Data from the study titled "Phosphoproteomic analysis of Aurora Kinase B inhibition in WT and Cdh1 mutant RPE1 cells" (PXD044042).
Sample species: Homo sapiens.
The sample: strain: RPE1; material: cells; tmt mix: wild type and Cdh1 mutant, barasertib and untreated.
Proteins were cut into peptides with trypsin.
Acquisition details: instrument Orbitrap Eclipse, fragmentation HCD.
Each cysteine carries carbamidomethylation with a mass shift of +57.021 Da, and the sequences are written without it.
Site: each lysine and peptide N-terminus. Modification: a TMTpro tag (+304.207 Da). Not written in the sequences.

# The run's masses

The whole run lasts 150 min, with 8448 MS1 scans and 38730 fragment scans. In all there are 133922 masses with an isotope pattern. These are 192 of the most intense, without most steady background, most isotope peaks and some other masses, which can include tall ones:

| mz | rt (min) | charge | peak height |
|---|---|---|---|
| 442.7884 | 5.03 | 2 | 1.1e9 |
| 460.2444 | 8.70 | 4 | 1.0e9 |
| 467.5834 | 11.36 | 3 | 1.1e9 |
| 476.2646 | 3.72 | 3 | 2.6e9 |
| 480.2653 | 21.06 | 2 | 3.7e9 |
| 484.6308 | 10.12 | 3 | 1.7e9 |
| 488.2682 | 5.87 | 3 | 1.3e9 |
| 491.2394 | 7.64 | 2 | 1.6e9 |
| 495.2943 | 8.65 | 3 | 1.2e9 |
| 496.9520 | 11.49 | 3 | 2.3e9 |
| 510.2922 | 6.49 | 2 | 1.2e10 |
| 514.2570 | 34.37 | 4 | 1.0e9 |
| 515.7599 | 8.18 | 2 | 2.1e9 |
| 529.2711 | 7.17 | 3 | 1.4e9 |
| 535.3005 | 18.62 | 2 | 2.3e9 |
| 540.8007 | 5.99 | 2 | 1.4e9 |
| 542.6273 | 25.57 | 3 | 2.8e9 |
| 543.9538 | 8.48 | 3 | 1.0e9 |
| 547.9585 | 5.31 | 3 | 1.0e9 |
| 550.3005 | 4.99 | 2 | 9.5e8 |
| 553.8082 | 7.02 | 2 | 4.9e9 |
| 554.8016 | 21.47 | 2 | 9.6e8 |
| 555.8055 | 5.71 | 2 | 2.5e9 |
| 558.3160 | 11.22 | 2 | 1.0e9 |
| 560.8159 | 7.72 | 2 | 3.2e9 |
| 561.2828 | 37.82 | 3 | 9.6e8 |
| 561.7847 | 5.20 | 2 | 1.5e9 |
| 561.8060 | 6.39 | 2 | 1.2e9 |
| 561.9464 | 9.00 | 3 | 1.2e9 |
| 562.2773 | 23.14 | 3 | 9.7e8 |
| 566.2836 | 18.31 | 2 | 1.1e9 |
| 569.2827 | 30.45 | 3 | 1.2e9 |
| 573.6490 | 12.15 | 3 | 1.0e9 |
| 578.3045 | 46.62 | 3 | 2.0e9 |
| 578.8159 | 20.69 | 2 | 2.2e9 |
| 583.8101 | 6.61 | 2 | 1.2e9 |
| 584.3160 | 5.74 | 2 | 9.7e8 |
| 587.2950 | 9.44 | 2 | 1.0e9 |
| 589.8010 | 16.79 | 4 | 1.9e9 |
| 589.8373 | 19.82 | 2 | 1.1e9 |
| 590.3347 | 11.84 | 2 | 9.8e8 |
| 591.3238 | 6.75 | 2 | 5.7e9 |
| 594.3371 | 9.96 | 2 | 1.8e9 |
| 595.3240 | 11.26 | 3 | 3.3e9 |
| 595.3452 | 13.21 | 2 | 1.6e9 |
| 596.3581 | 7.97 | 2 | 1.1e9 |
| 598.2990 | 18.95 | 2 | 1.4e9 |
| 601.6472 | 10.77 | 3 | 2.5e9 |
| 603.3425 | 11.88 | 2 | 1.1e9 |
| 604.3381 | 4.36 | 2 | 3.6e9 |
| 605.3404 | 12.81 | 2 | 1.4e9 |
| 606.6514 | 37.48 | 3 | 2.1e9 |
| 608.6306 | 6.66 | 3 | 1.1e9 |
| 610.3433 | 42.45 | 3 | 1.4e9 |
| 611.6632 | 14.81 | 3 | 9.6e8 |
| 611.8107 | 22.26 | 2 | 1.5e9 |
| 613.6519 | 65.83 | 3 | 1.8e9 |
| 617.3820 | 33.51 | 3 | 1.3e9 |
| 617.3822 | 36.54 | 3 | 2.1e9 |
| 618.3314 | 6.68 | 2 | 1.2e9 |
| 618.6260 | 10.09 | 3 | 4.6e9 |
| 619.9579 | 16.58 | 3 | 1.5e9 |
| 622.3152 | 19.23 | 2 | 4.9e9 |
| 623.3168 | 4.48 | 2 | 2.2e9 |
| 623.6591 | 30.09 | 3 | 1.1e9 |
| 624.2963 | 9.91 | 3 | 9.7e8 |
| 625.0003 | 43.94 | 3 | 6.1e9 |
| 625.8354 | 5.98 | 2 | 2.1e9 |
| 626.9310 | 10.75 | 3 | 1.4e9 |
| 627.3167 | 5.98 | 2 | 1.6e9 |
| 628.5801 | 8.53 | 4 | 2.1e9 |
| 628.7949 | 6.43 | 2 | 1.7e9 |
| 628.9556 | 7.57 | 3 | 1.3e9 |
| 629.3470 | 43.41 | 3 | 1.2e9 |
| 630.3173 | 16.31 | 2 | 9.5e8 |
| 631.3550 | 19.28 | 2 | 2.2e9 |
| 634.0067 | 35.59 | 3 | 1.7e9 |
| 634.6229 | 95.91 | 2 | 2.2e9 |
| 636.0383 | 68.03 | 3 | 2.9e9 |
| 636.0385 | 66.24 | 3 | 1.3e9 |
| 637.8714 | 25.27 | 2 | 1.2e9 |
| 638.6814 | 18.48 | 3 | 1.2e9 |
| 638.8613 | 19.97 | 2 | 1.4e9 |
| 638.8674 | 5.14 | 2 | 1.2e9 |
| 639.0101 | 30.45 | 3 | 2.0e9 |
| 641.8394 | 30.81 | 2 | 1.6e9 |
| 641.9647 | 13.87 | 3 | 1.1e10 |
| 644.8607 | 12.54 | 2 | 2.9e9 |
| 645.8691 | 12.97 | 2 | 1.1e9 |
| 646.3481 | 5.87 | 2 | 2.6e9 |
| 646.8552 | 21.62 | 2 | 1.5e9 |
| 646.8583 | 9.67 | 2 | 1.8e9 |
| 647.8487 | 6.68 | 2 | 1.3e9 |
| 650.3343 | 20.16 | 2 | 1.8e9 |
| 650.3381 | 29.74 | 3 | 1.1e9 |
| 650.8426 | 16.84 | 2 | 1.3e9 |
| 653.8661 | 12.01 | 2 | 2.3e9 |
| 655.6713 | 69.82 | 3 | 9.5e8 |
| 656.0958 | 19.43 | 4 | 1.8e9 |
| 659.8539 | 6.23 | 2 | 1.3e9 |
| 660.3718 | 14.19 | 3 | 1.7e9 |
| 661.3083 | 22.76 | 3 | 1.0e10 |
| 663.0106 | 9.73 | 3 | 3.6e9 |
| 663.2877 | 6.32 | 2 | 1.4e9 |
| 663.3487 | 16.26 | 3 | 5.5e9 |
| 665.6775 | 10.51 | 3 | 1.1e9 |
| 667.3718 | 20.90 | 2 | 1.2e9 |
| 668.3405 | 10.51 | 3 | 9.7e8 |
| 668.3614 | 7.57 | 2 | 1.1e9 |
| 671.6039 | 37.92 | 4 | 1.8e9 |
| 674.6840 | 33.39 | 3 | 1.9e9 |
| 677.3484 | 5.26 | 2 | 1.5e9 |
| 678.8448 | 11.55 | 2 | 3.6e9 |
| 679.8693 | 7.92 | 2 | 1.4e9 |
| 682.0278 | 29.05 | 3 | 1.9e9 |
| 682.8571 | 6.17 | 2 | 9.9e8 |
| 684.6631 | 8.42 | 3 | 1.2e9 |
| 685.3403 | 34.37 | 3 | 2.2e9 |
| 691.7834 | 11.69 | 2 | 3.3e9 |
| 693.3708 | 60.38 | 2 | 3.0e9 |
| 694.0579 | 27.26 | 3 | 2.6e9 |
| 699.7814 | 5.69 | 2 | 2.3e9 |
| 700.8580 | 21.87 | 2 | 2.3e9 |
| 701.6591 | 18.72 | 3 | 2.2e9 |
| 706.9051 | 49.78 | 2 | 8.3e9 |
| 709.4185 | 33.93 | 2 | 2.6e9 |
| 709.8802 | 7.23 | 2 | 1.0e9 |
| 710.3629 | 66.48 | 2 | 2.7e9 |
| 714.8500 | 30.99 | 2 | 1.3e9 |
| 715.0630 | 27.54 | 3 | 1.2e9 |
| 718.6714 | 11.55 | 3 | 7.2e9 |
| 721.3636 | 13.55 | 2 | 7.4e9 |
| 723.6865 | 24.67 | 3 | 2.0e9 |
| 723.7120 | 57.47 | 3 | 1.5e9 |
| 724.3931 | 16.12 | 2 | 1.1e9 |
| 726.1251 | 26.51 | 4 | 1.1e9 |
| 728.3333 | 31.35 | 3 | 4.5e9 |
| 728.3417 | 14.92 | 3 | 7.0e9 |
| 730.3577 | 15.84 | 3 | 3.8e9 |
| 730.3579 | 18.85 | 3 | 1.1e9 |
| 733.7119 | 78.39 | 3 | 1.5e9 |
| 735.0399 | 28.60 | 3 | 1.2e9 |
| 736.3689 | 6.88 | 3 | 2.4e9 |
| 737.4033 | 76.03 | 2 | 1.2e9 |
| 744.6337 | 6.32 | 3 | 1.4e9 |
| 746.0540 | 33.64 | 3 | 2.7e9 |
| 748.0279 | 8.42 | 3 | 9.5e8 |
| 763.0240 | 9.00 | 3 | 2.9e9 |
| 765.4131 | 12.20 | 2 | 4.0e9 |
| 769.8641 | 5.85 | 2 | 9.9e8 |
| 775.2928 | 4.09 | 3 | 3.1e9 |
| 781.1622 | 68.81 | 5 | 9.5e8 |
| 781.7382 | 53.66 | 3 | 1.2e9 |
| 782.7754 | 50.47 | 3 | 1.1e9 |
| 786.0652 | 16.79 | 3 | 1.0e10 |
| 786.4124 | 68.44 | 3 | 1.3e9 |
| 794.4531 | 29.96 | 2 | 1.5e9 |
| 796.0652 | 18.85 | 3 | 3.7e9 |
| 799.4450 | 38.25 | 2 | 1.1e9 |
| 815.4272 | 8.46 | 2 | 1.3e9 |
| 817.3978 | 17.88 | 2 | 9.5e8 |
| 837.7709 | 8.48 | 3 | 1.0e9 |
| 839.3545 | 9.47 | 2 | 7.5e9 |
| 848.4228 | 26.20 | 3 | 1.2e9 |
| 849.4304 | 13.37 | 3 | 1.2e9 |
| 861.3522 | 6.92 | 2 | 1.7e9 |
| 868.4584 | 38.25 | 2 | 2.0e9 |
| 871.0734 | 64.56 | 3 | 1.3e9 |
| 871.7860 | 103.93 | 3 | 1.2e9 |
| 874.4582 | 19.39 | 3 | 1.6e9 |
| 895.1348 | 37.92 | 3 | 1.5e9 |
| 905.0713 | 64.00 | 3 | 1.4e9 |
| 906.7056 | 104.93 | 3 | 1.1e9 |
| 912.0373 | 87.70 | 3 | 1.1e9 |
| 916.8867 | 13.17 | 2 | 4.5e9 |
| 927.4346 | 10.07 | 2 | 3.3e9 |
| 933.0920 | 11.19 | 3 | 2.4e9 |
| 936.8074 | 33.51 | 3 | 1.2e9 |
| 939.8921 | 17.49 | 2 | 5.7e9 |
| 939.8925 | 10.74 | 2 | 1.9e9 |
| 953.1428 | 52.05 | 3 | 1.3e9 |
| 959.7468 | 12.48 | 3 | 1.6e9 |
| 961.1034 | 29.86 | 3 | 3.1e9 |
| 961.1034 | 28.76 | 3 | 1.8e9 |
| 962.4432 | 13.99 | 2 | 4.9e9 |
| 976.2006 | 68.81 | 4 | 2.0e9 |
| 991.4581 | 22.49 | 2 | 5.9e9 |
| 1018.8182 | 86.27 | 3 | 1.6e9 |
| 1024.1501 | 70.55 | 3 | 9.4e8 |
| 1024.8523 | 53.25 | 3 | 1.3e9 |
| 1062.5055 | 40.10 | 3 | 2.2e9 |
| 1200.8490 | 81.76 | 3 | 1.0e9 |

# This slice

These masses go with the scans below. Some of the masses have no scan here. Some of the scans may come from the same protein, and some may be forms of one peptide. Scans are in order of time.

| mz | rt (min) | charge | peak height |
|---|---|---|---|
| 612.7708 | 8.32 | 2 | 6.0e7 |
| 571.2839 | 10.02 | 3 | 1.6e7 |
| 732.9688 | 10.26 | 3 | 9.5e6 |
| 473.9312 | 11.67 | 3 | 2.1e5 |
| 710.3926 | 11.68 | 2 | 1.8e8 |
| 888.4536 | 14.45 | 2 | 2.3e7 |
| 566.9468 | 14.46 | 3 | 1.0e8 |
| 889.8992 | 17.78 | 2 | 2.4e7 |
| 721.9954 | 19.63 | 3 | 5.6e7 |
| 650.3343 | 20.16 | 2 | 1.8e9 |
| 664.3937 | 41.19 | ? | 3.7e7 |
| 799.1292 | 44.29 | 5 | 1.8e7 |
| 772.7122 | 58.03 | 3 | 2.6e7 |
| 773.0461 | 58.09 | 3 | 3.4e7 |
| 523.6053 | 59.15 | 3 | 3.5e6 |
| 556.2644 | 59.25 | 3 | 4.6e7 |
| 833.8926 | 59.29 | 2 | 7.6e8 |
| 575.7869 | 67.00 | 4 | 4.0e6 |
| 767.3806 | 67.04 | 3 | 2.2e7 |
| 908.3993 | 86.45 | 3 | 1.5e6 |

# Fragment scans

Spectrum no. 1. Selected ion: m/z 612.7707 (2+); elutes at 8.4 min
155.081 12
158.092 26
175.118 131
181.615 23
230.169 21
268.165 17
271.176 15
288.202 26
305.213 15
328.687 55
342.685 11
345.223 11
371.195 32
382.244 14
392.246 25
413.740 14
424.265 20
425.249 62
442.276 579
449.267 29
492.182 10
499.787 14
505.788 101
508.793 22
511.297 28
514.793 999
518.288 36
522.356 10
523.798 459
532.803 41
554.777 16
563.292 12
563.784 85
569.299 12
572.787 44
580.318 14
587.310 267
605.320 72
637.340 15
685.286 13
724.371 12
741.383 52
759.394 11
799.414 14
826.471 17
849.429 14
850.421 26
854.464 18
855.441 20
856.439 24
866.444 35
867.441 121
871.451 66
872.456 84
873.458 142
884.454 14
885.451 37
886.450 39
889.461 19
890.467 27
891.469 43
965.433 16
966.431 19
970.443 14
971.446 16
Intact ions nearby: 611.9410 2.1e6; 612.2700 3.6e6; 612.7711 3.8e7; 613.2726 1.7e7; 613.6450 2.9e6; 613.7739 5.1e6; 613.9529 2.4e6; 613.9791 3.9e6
Fragment ions: 158.092 y1-NH3, 175.118 y1, 268.165 int(PGL), 271.176 y2-NH3, 288.202 y2, 305.213 whole tag, 345.223 y3, 392.246 b1, 424.265 y4-H2O, 425.249 y4-NH3, 442.276 y4, 449.267 b2, 511.297 y5-H3PO4, 518.288 b3-H3PO4, 563.784 prec-H3PO4++, 685.286 b4-H3PO4
What it could be:
- SGS(ph)S(ph)PGLR - 98%

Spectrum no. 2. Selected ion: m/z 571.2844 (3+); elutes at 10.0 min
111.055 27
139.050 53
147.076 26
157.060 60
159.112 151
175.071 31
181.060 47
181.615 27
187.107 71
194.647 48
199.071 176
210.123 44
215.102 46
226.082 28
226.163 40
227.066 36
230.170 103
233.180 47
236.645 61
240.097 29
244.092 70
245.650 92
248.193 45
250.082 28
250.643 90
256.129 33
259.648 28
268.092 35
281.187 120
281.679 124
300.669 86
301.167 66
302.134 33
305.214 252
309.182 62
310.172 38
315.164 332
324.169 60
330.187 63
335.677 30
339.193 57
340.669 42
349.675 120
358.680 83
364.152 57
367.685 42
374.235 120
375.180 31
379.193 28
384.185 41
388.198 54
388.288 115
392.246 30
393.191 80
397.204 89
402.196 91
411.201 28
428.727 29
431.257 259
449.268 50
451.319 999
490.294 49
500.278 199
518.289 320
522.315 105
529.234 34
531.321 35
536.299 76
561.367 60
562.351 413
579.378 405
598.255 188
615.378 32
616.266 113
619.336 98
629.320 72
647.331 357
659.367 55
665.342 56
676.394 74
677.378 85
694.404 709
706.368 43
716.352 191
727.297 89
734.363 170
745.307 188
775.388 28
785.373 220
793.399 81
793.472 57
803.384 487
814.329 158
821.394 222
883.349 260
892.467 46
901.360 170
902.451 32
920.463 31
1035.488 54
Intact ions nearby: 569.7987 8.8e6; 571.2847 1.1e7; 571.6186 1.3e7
Fragment ions: 147.076 int(SS-CO), 157.060 int(SS-H2O), 159.112 int(SV-CO), 175.071 int(SS), 187.107 int(SV), 215.102 int(VD), 226.163 y1++, 244.092 int(DQ), 281.679 y2-NH3++, 302.134 int(SVD), 305.214 whole tag, 339.193 y3-NH3++, 431.257 b2-H3PO4, 451.319 y1, 518.289 b3-H3PO4, 529.234 b2, 561.367 y2-H2O, 562.351 y2-NH3, 579.378 y2, 598.255 b3-H2O, 616.266 b3, 647.331 b4-H3PO4, 676.394 y3-H2O, 677.378 y3-NH3, 694.404 y3, 727.297 b4-H2O, 734.363 b5-H3PO4, 745.307 b4, 793.472 y4, 814.329 b5-H2O, 821.394 b6-H3PO4, 901.360 b6-H2O, 920.463 b7-H3PO4, 1035.488 b8-H3PO4
What it could be:
- S(ph)GSESSVDQK - 85%
- SGS(ph)ESSVDQK - 10%
Too few site-determining ions to place the modification firmly.

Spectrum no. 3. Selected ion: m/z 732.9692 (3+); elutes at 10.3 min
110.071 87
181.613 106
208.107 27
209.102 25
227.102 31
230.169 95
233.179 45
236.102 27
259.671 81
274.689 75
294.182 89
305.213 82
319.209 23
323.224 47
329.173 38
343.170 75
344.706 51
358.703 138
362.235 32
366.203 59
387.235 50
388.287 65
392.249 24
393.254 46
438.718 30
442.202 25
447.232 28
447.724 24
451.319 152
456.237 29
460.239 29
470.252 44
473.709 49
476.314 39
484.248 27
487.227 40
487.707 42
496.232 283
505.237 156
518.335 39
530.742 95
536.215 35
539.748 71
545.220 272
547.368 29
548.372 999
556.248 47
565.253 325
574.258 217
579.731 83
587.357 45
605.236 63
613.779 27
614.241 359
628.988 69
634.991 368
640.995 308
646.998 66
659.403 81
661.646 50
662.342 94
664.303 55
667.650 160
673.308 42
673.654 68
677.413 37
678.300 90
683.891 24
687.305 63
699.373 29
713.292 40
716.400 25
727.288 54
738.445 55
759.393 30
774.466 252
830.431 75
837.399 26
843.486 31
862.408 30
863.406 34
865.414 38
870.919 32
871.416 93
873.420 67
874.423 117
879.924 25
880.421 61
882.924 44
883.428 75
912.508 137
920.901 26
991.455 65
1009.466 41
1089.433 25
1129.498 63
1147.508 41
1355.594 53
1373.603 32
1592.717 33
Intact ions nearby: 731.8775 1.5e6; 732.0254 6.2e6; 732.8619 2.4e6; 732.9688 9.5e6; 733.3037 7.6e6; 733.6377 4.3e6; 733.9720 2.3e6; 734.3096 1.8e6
Fragment ions: 259.671 b2++, 274.689 y2++, 294.182 b3-H3PO4++, 305.213 whole tag, 343.170 b3++, 358.703 b4-H3PO4++, 362.235 b1, 438.718 b5-H3PO4++, 451.319 y1, 487.707 b5++, 496.232 b6-H3PO4++, 518.335 b2, 536.215 b6-H2O++, 545.220 b6++, 548.372 y2, 579.731 b7-H3PO4++, 587.357 b3-H3PO4, 659.403 y3-H2O, 677.413 y3, 716.400 b4-H3PO4, 727.288 prec-NH3+++, 774.466 y4, 843.486 y5-H3PO4, 991.455 b6-H3PO4, 1089.433 b6
What it could be:
- GRS(ph)ECDS(ph)S(ph)PEPK - 99%

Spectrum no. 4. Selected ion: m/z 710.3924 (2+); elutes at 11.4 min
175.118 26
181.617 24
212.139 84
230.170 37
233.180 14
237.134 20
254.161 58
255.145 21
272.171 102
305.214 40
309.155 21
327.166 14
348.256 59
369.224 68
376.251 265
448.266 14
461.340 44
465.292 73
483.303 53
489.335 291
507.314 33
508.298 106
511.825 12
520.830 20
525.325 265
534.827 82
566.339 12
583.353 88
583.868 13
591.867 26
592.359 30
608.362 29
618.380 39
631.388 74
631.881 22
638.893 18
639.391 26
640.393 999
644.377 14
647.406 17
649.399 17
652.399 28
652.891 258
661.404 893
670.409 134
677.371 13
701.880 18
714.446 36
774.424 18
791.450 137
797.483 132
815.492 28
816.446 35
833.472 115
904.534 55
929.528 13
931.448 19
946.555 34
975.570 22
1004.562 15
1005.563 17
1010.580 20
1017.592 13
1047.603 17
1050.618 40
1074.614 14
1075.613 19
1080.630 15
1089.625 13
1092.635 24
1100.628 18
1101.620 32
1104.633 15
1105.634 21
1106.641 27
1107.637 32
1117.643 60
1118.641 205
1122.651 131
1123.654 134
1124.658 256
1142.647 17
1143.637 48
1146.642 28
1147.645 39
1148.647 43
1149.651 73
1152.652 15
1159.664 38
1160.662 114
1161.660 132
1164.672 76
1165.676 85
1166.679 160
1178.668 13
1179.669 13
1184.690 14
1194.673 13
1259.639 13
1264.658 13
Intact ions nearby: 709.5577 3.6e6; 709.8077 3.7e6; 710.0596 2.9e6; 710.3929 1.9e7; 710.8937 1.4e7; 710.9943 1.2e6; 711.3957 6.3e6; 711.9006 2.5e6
Fragment ions: 175.118 y1, 254.161 y2-H2O, 255.145 y2-NH3, 272.171 y2, 305.214 whole tag, 348.256 a1, 376.251 b1, 461.340 a2, 489.335 b2, 507.314 y4-H2O, 508.298 y4-NH3, 525.325 y4, 608.362 y5-H3PO4, 661.404 prec-H3PO4++, 701.880 prec-NH3++, 714.446 b4, 797.483 b5-H3PO4, 833.472 y7-H3PO4, 931.448 y7, 946.555 y8-H3PO4
What it could be:
- ALPQT(ph)PRPR - 99%

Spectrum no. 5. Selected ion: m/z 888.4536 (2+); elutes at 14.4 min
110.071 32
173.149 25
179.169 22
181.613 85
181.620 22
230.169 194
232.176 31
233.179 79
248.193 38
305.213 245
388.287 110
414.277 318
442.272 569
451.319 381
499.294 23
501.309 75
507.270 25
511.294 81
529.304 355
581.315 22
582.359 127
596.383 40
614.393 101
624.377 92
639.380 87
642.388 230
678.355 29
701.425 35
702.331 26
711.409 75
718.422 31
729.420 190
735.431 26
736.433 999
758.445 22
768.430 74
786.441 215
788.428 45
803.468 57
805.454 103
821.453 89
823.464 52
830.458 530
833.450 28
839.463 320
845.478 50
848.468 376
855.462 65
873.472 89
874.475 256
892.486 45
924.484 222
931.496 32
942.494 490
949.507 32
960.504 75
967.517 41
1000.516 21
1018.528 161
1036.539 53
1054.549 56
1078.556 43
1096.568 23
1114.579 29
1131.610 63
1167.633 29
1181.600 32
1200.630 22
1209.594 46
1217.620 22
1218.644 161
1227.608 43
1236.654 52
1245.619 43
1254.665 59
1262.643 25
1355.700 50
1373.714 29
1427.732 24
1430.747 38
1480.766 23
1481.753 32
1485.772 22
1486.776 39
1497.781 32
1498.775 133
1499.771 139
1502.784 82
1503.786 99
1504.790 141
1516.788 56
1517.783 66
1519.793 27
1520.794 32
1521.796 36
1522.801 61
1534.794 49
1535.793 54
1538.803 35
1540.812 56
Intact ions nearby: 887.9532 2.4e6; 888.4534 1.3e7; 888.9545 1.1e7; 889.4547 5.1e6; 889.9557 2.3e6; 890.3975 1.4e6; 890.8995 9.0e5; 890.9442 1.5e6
Fragment ions: 110.071 H immonium, 305.213 whole tag, 414.277 a1, 442.272 b1, 451.319 y1, 501.309 a2, 511.294 b2-H2O, 529.304 b2, 582.359 y2, 614.393 a3, 624.377 b3-H2O, 639.380 y3, 642.388 b3, 701.425 a4, 711.409 b4-H2O, 718.422 y4-H2O, 729.420 b4, 736.433 y4, 758.445 a5, 768.430 b5-H2O, 786.441 b5, 805.454 y5-H3PO4, 839.463 prec-H3PO4++, 845.478 a6, 855.462 b6-H2O, 873.472 b6, 892.486 y6-H3PO4, 942.494 b7-H3PO4, 949.507 y7-H3PO4, 1036.539 y8-H3PO4, 1096.568 b9-H3PO4, 1227.608 b10-H3PO4, 1236.654 y10-H3PO4
What it could be:
- HSLSGSS(ph)PGMK - 90%
- HSLSGS(ph)SPGMK - 5%
Too few site-determining ions to place the modification firmly.

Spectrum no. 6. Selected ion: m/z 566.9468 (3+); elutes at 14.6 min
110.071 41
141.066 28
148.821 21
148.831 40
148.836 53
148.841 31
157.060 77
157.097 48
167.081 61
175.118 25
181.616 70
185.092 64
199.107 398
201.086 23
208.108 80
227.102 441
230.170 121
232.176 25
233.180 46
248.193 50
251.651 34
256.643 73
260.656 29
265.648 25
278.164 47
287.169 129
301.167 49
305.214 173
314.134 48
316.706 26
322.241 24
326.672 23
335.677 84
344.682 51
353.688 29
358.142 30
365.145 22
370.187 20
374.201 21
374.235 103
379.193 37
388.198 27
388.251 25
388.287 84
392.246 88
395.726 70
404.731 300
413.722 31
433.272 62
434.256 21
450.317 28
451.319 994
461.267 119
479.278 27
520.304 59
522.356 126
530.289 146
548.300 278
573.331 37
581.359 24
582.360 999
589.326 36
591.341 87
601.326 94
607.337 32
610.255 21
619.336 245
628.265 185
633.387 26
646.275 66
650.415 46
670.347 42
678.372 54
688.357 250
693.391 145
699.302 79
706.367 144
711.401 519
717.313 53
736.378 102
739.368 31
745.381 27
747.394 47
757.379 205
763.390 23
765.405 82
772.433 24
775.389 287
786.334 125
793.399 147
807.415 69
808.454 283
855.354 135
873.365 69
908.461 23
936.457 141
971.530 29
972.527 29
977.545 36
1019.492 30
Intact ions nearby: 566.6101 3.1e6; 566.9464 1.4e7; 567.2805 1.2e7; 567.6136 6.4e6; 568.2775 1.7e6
Fragment ions: 157.097 int(SP-CO), 167.081 int(SP-H2O), 185.092 int(SP), 199.107 int(PE-CO), 227.102 int(PE), 305.214 whole tag, 314.134 int(SPE), 358.142 int(PEM), 392.246 b1, 395.726 y4-H2O++, 404.731 y4++, 451.319 y1, 461.267 b2-H3PO4, 548.300 b3-H3PO4, 582.360 y2, 619.336 b4-H3PO4, 628.265 b3-H2O, 646.275 b3, 693.391 y3-H2O, 699.302 b4-H2O, 706.367 b5-H3PO4, 711.401 y3, 717.313 b4, 786.334 b5-H2O, 793.399 b6-H3PO4, 808.454 y4, 873.365 b6-H2O, 1019.492 b8-H3PO4
What it could be:
- SS(ph)SASSPEMK - 50%
- SSS(ph)ASSPEMK - 40%
- S(ph)SSASSPEMK - 5%
Too few site-determining ions to place the modification firmly.

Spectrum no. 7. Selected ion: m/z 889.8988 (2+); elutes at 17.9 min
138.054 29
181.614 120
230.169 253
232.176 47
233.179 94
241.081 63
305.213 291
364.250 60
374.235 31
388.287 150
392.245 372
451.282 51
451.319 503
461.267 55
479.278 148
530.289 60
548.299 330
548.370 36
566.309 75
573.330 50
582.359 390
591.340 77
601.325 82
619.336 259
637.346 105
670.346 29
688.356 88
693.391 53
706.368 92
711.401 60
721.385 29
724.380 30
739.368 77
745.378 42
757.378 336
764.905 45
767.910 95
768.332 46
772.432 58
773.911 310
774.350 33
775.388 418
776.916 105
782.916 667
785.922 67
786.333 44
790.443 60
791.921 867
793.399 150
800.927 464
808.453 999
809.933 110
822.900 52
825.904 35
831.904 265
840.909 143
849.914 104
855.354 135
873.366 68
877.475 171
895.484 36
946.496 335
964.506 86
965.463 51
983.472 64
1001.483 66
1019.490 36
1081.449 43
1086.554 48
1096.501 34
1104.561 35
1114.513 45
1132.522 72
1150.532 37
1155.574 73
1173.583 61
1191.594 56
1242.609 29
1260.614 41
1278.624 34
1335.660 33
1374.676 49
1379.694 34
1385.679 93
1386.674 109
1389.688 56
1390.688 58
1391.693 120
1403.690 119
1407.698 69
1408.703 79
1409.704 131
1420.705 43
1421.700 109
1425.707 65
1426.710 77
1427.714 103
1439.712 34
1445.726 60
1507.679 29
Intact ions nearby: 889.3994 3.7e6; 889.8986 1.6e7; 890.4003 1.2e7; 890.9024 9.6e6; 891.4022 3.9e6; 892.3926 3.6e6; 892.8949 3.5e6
Fragment ions: 305.213 whole tag, 364.250 a1, 392.245 b1, 451.282 a2, 451.319 y1, 461.267 b2-H2O, 479.278 b2, 548.299 b3-H2O, 566.309 b3, 582.359 y2, 619.336 b4-H2O, 637.346 b4, 693.391 y3-H2O, 706.368 b5-H3PO4, 711.401 y3, 786.333 b5-H2O, 790.443 y4-H2O, 808.453 y4, 840.909 prec-H3PO4++, 873.366 b6-H3PO4, 877.475 y5-H3PO4
What it could be:
- SSSAS(ph)S(ph)PEMK - 75%
- SSS(ph)ASS(ph)PEMK - 20%
Too few site-determining ions to place the modification firmly.

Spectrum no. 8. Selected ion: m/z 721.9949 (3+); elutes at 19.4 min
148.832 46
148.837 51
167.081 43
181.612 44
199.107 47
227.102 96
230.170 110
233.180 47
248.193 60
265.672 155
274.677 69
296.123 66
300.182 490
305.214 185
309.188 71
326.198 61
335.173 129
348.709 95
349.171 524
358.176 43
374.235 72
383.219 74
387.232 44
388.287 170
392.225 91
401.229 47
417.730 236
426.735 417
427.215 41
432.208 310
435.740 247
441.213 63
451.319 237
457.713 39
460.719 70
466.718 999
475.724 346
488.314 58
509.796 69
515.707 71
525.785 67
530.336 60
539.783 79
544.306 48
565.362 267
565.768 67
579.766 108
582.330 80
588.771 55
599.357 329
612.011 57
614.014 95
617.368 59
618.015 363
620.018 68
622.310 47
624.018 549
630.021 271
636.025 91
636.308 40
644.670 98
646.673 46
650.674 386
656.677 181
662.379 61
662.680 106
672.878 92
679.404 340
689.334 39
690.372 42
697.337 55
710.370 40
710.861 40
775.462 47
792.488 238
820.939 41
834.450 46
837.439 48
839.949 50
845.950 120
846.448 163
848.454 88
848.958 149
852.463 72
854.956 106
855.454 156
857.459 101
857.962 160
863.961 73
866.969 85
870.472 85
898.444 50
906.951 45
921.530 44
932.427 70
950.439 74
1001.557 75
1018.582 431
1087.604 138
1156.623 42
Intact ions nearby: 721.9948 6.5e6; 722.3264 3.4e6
Fragment ions: 265.672 b2-H3PO4++, 305.214 whole tag, 309.188 b3-H3PO4++, 349.171 b3-H2O++, 358.176 b3++, 441.213 b5-H3PO4++, 451.319 y1, 509.796 y6++, 530.336 b2-H3PO4, 544.306 y7-H3PO4++, 565.362 y2, 617.368 b3-H3PO4, 662.379 y3-NH3, 679.404 y3, 689.334 prec-H3PO4+++, 697.337 b3-H2O, 775.462 y4-NH3, 792.488 y4, 921.530 y5, 1001.557 y6-NH3, 1018.582 y6, 1087.604 y7-H3PO4
What it could be:
- S(ph)RSPS(ph)S(ph)PELNNK - 55%
- S(ph)RS(ph)PSS(ph)PELNNK - 40%
Too few site-determining ions to place the modification firmly.

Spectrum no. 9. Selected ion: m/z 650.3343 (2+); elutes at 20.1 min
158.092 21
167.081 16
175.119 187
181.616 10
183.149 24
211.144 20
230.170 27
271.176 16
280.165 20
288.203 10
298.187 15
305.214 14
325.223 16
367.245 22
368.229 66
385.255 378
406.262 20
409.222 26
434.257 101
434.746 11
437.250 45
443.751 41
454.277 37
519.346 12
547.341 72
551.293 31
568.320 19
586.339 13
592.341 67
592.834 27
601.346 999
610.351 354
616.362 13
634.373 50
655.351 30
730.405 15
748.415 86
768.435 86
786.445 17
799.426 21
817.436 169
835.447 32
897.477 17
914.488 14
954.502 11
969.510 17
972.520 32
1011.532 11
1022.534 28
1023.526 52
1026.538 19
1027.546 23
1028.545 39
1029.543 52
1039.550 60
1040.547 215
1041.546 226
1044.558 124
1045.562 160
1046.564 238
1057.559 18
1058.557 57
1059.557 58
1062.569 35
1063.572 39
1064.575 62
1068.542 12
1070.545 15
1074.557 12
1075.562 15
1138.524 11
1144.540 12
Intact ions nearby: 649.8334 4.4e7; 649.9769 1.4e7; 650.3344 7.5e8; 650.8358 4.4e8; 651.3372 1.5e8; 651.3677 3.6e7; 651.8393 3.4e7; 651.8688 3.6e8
Fragment ions: 158.092 y1-NH3, 175.119 y1, 183.149 int(PL-CO), 211.144 int(PL), 271.176 y2-NH3, 288.203 y2, 305.214 whole tag, 367.245 y3-H2O, 368.229 y3-NH3, 385.255 y3, 406.262 a1, 434.257 b1, 454.277 y4-H3PO4, 519.346 a2, 547.341 b2, 568.320 y5-H3PO4, 601.346 prec-H3PO4++, 616.362 b3-H2O, 634.373 b3, 655.351 y6-H3PO4, 730.405 b4-H2O, 748.415 b4, 768.435 y7-H3PO4, 817.436 b5-H3PO4, 914.488 b6-H3PO4
What it could be:
- ELSNS(ph)PLR - 99%

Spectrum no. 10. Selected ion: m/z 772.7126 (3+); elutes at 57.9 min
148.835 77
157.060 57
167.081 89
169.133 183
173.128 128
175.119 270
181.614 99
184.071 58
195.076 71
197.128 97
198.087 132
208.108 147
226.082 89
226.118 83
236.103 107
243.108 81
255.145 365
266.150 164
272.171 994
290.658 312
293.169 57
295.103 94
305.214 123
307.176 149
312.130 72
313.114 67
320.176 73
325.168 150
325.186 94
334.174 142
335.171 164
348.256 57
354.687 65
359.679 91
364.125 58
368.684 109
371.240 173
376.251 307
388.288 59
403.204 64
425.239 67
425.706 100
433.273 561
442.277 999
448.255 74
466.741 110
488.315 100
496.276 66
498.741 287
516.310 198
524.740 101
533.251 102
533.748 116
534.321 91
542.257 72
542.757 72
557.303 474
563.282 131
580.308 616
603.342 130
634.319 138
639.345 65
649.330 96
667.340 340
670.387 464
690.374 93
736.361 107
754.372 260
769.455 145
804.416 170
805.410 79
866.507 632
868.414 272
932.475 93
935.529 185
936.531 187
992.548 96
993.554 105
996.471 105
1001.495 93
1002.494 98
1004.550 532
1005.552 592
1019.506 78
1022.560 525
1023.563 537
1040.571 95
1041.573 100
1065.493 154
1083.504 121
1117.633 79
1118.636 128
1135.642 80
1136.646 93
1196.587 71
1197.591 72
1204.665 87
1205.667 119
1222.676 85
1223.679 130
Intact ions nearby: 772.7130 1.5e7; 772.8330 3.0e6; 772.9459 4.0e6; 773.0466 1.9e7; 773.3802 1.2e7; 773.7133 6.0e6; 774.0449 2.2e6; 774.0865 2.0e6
Fragment ions: 169.133 int(PV-CO), 175.119 y1, 197.128 int(PV), 243.108 int(NQ), 255.145 y2-NH3, 272.171 y2, 305.214 whole tag, 348.256 a1, 364.125 int(S(ph)PV), 371.240 y3, 376.251 b1, 425.239 int(PVLD), 433.273 b2, 442.277 y4, 496.276 int(PVLDA), 516.310 b3-CH4SO, 557.303 y5, 580.308 b3, 603.342 b4-CH4SO, 639.345 a4, 649.330 b4-H2O, 667.340 b4, 670.387 y6, 690.374 b5-CH4SO, 736.361 b5-H2O, 754.372 b5, 769.455 y7, 804.416 b6-CH4SO, 866.507 y8, 868.414 b6, 932.475 b7-CH4SO, 935.529 y9-H3PO4, 936.531 y9-H3PO4 isotope, 996.471 b7, 1019.506 b8-CH4SO, 1022.560 y10-H3PO4, 1023.563 y10-H3PO4 isotope, 1065.493 b8-H2O, 1083.504 b8, 1135.642 y11-H3PO4, 1136.646 y11-H3PO4 isotope, 1196.587 b9, 1197.591 b9 isotope, 1222.676 y12-H3PO4
What it could be:
- AGM(ox)SSNQSISS(ph)PVLDAVPR - 98%

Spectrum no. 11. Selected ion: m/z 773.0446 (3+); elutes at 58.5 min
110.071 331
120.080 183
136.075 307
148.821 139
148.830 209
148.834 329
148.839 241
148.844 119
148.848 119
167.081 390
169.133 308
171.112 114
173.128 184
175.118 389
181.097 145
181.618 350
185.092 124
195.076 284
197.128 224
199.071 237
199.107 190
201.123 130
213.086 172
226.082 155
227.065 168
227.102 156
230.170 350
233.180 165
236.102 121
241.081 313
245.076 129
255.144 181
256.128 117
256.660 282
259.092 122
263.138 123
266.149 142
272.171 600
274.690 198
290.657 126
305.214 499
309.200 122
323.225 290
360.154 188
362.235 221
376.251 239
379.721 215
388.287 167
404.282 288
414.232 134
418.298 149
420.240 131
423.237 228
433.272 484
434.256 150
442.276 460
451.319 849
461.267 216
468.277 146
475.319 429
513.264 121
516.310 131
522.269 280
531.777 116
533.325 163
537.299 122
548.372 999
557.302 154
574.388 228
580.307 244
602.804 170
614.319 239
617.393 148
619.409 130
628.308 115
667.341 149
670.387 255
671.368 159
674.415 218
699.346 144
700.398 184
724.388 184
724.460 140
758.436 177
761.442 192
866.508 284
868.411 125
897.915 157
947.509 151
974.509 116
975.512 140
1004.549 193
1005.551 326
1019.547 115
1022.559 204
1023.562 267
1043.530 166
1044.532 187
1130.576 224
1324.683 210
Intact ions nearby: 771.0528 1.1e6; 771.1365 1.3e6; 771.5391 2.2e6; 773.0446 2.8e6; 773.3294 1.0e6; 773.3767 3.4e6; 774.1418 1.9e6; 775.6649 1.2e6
Fragment ions: 175.118 y1, 255.144 y2-NH3, 272.171 y2, 305.214 whole tag, 376.251 b1, 433.272 b2, 442.276 y4, 516.310 b3-CH4SO, 557.302 y5, 580.307 b3, 667.341 b4, 670.387 y6, 866.508 y8, 868.411 b6, 1022.559 y10-H3PO4, 1023.562 y10-H3PO4 isotope
What it could be:
- AGM(ox)SSNQSISS(ph)PVLDAVPR with an M+1 precursor - 75%
- AGM(ox)SSNQSIS(ph)SPVLDAVPR with an M+1 precursor - 15%
Too few site-determining ions to place the modification firmly.

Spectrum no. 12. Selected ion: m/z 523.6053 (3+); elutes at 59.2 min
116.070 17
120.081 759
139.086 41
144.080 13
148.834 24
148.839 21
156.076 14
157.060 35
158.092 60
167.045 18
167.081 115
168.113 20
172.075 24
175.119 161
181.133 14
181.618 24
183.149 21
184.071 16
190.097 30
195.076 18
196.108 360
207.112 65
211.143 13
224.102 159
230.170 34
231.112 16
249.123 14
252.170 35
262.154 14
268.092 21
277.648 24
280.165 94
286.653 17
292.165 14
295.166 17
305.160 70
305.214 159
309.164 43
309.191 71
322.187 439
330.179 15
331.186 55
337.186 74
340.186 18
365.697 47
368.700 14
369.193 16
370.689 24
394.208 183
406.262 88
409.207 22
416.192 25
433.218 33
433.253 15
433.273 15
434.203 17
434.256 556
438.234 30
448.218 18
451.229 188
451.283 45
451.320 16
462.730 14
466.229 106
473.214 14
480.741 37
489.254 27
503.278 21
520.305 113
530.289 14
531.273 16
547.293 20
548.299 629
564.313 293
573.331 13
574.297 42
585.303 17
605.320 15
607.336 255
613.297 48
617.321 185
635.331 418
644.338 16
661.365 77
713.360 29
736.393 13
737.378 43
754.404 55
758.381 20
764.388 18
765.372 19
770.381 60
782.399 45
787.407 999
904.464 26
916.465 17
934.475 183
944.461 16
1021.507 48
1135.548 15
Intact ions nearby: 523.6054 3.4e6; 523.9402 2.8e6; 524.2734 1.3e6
Fragment ions: 120.081 F immonium, 139.086 int(S(-h2o)P-CO), 158.092 y1-NH3, 167.081 int(S(-h2o)P), 175.119 y1, 183.149 int(PL-CO), 211.143 int(PL), 224.102 int(GS(-h2o)P), 262.154 int(S(-h2o)PL-H2O), 280.165 int(S(-h2o)PL), 305.160 y2-NH3, 305.214 whole tag, 322.187 y2, 331.186 y5++, 337.186 int(GS(-h2o)PL), 340.186 int(PLE), 365.697 y6++, 394.208 y7++, 406.262 a1, 409.207 int(S(-h2o)PLE), 433.218 y3-H2O, 434.203 y3-NH3, 434.256 b1, 451.229 y3, 520.305 a2, 530.289 b2-H2O, 531.273 b2-NH3, 548.299 b2, 564.313 y4, 607.336 a3, 617.321 b3-H2O, 635.331 b3, 644.338 y5-NH3, 661.365 y5, 713.360 y6-NH3, 754.404 a4, 764.388 b4-H2O, 765.372 b4-NH3, 770.381 y7-NH3, 782.399 b4, 787.407 y7, 916.465 y8-H2O, 934.475 y8, 1021.507 y9, 1135.548 y10
What it could be:
- ENSFGS(-h2o)PLEFR - 90%

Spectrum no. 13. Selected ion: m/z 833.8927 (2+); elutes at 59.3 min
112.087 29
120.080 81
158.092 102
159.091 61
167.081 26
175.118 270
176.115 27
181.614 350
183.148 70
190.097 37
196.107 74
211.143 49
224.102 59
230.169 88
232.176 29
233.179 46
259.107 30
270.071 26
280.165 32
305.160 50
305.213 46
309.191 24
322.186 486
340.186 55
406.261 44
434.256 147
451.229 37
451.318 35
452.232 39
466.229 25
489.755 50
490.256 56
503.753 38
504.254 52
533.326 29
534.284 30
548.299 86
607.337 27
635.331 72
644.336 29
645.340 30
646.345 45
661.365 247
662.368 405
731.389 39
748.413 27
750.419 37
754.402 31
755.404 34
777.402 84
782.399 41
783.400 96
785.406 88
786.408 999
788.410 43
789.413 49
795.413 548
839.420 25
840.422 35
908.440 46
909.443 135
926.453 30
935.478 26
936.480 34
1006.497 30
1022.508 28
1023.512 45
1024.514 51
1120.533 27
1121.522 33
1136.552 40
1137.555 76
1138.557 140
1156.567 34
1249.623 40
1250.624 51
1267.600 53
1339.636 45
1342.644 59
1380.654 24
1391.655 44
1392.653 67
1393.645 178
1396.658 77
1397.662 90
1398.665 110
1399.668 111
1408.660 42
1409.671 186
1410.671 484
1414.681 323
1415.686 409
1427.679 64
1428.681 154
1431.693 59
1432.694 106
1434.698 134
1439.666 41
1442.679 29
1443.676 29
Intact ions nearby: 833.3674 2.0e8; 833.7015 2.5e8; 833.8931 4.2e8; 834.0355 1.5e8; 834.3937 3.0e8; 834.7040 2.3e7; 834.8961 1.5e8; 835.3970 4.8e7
Compared with scan 12, the neutral mass is about 97.98 Da heavier. Recurring here: scan 12's b1, b2, b3, b4, y1, y2, y3 and y5.
Fragment ions: 112.087 R-NH3 immonium, 120.080 F immonium, 158.092 y1-NH3, 175.118 y1, 305.160 y2-NH3, 305.213 whole tag, 322.186 y2, 406.261 a1, 434.256 b1, 451.229 y3, 548.299 b2, 607.337 a3, 635.331 b3, 644.336 y5-NH3, 661.365 y5, 754.402 a4, 782.399 b4, 839.420 b5, 908.440 b6-H3PO4
What it could be:
- ENSFGS(ph)PLEFR - 99%

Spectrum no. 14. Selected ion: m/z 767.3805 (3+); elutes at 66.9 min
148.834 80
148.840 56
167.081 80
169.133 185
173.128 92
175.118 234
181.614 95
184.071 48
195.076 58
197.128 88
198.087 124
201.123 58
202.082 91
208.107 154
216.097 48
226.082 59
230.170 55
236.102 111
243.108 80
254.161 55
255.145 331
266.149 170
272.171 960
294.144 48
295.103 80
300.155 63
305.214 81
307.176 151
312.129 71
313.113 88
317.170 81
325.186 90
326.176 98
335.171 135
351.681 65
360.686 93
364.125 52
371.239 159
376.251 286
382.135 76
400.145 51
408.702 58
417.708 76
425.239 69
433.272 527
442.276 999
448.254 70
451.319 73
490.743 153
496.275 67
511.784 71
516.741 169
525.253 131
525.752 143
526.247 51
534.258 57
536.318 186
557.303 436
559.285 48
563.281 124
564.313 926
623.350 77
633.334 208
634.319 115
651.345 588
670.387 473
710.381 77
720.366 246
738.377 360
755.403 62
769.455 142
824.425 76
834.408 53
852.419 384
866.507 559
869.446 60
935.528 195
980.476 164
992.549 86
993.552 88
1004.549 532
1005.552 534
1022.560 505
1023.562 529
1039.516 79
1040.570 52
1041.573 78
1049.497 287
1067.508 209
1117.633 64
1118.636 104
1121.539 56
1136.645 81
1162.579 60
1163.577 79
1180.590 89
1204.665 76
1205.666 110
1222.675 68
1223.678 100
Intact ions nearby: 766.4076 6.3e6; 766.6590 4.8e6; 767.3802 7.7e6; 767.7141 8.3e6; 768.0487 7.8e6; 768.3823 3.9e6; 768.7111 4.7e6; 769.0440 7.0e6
Relative to scan 10, this peptide measures about 16.00 Da lighter. Shared peaks include that scan's y1, y2, y3, y4, y5, y6, y7 and y8. Shifted by that mass: that scan's b3 to 564.313, b4 to 651.345, b5 to 738.377, b6 to 852.419, b7 to 980.476.
Fragment ions: 169.133 int(PV-CO), 173.128 int(SI-CO), 175.118 y1, 184.071 int(SN-H2O), 197.128 int(PV), 198.087 int(QS-H2O), 201.123 int(SI), 202.082 int(SN), 216.097 int(QS), 243.108 int(NQ), 254.161 y2-H2O, 255.145 y2-NH3, 272.171 y2, 300.155 int(LDA), 305.214 whole tag, 364.125 int(S(ph)PV), 371.239 y3, 376.251 b1, 425.239 int(PVLD), 433.272 b2, 442.276 y4, 496.275 int(PVLDA), 511.784 y10-H3PO4++, 536.318 a3, 557.303 y5, 564.313 b3, 623.350 a4, 633.334 b4-H2O, 651.345 b4, 670.387 y6, 710.381 a5, 720.366 b5-H2O, 738.377 b5, 769.455 y7, 824.425 a6, 834.408 b6-H2O, 852.419 b6, 866.507 y8, 935.528 y9-H3PO4, 980.476 b7, 1022.560 y10-H3PO4, 1023.562 y10-H3PO4 isotope, 1039.516 a8, 1049.497 b8-H2O, 1067.508 b8, 1162.579 b9-H2O, 1163.577 b9-H2O isotope, 1180.590 b9, 1222.675 y12-H3PO4, 1223.678 y12-H3PO4 isotope
What it could be:
- AGMSSNQSISS(ph)PVLDAVPR - 98%

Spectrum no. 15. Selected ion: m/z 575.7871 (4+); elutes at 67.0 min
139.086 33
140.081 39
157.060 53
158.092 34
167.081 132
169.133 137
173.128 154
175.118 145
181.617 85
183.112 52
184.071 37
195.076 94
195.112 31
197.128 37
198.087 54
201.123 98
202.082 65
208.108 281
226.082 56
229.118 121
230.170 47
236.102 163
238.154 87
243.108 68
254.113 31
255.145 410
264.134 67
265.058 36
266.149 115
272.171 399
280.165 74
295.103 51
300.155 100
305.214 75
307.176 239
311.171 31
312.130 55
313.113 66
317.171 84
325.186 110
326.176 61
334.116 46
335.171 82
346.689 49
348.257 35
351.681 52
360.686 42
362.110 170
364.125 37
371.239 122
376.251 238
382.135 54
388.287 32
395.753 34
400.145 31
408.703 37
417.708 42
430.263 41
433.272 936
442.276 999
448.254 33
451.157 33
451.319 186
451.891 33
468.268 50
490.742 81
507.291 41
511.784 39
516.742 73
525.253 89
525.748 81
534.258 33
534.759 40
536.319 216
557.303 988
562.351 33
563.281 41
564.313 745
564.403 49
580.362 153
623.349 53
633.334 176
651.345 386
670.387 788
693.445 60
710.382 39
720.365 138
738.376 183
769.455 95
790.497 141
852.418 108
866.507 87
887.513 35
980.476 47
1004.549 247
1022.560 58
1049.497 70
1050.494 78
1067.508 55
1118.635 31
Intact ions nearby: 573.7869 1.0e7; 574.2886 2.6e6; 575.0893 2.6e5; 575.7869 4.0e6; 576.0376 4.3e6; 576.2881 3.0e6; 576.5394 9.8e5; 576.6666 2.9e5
The same neutral mass as scan 14, in a different charge state and at about the same time. Recurring here: that scan's y1, y2, y3, y4, y5, y6, y7 and y8.
Fragment ions: 158.092 y1-NH3, 169.133 int(PV-CO), 173.128 int(SI-CO), 175.118 y1, 183.112 int(SI-H2O), 184.071 int(SN-H2O), 197.128 int(PV), 201.123 int(SI), 202.082 int(SN), 229.118 int(LD), 243.108 int(NQ), 255.145 y2-NH3, 265.058 int(S(ph)P), 272.171 y2, 300.155 int(LDA), 305.214 whole tag, 348.257 a1, 364.125 int(S(ph)PV), 371.239 y3, 376.251 b1, 433.272 b2, 442.276 y4, 451.157 int(SS(ph)PV), 468.268 y9-H3PO4++, 511.784 y10-H3PO4++, 536.319 a3, 557.303 y5, 564.313 b3, 623.349 a4, 633.334 b4-H2O, 651.345 b4, 670.387 y6, 710.382 a5, 720.365 b5-H2O, 738.376 b5, 769.455 y7, 852.418 b6, 866.507 y8, 980.476 b7, 1022.560 y10-H3PO4, 1049.497 b8-H2O, 1050.494 b8-H2O isotope, 1067.508 b8
What it could be:
- AGMSSNQSISS(ph)PVLDAVPR - 95%
- AGMSSNQSIS(ph)SPVLDAVPR - 5%
Too few site-determining ions to place the modification firmly.

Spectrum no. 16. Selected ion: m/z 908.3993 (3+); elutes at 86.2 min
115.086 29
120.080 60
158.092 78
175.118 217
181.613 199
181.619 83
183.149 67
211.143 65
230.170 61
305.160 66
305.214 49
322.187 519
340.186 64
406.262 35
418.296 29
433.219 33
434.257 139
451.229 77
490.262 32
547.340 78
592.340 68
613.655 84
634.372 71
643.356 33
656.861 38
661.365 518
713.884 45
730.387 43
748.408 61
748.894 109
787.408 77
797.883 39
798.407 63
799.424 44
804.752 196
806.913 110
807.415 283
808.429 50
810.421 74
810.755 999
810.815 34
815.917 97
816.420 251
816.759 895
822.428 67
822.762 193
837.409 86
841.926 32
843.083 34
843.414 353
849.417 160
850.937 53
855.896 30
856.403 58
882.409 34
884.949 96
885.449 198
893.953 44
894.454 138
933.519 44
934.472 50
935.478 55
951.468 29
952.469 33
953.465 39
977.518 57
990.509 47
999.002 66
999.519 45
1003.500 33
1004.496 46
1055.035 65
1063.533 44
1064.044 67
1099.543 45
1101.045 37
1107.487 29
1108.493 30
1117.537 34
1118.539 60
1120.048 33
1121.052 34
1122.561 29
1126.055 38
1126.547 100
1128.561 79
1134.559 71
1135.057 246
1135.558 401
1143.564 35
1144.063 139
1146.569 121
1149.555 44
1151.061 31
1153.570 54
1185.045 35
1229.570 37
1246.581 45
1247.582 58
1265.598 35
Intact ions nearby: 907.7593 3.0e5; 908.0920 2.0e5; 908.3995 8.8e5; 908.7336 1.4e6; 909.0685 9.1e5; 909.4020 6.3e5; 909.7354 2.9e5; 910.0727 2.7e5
Compared with scan 13, this peptide measures about 1056.41 Da heavier. Recurring here: that scan's b1, y1, y2, y3 and y5.
Fragment ions: 120.080 F immonium, 158.092 y1-NH3, 175.118 y1, 305.160 y2-NH3, 305.214 whole tag, 322.187 y2, 340.186 int(PLE), 406.262 a1, 433.219 y3-H2O, 434.257 b1, 451.229 y3, 547.340 b2, 592.340 b8-H3PO4++, 634.372 b3, 643.356 y5-H2O, 656.861 b9-H3PO4++, 661.365 y5, 713.884 b10-H3PO4++, 730.387 y6-H3PO4, 748.408 b4, 787.408 y7-H3PO4, 855.896 y14-H3PO4++, 856.403 y14-H3PO4++ isotope, 934.472 y8-H3PO4, 935.478 y8-H3PO4 isotope
What it could be:
- ELSNS(ph)PLRENS(ph)FGS(ph)PLEFR - 98%

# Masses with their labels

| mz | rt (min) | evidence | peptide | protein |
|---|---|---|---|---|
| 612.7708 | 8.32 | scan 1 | SGS(ph)S(ph)PGLR | SRRM2 |
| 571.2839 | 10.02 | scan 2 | S(ph)GSESSVDQK (site uncertain) | SRRM2 |
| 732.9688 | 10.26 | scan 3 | GRS(ph)ECDS(ph)S(ph)PEPK | SRRM2 |
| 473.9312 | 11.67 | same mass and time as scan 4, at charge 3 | ALPQT(ph)PRPR | SRRM2 |
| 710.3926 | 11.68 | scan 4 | ALPQT(ph)PRPR | SRRM2 |
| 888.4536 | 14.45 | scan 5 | HSLSGSS(ph)PGMK (site uncertain) | SRRM2 |
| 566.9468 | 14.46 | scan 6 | SS(ph)SASSPEMK (site uncertain) | SRRM2 |
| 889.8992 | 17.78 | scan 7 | SSSAS(ph)S(ph)PEMK (site uncertain) | SRRM2 |
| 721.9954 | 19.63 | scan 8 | S(ph)RSPS(ph)S(ph)PELNNK (site uncertain) | SRRM2 |
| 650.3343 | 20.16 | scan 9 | ELSNS(ph)PLR | SRRM2 |
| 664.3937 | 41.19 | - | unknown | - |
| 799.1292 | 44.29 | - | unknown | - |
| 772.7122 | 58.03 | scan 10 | AGM(ox)SSNQSISS(ph)PVLDAVPR | SRRM2 |
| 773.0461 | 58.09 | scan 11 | AGM(ox)SSNQSISS(ph)PVLDAVPR with an M+1 precursor (site uncertain) | SRRM2 |
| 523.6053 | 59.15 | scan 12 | ENSFGS(-h2o)PLEFR | SRRM2 |
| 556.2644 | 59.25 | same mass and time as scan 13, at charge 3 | ENSFGS(ph)PLEFR | SRRM2 |
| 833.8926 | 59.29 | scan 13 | ENSFGS(ph)PLEFR | SRRM2 |
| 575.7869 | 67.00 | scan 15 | AGMSSNQSISS(ph)PVLDAVPR (site uncertain) | SRRM2 |
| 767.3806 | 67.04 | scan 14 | AGMSSNQSISS(ph)PVLDAVPR | SRRM2 |
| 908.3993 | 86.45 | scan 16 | ELSNS(ph)PLRENS(ph)FGS(ph)PLEFR | SRRM2 |

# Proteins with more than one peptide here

- Scans 1, 2, 3, 4, 5, 6, 7, 8, 9, 10, 11, 12, 13, 14, 15 and 16: 11 peptides of Serine/arginine repetitive matrix protein 2 (SRRM2, Q9UQ35). These scans cover residues 1316-1334, 1394-1412, 1419-1428, 1441-1448, 1457-1467, 1476-1508 and 1517-1526 of its 2752 residues.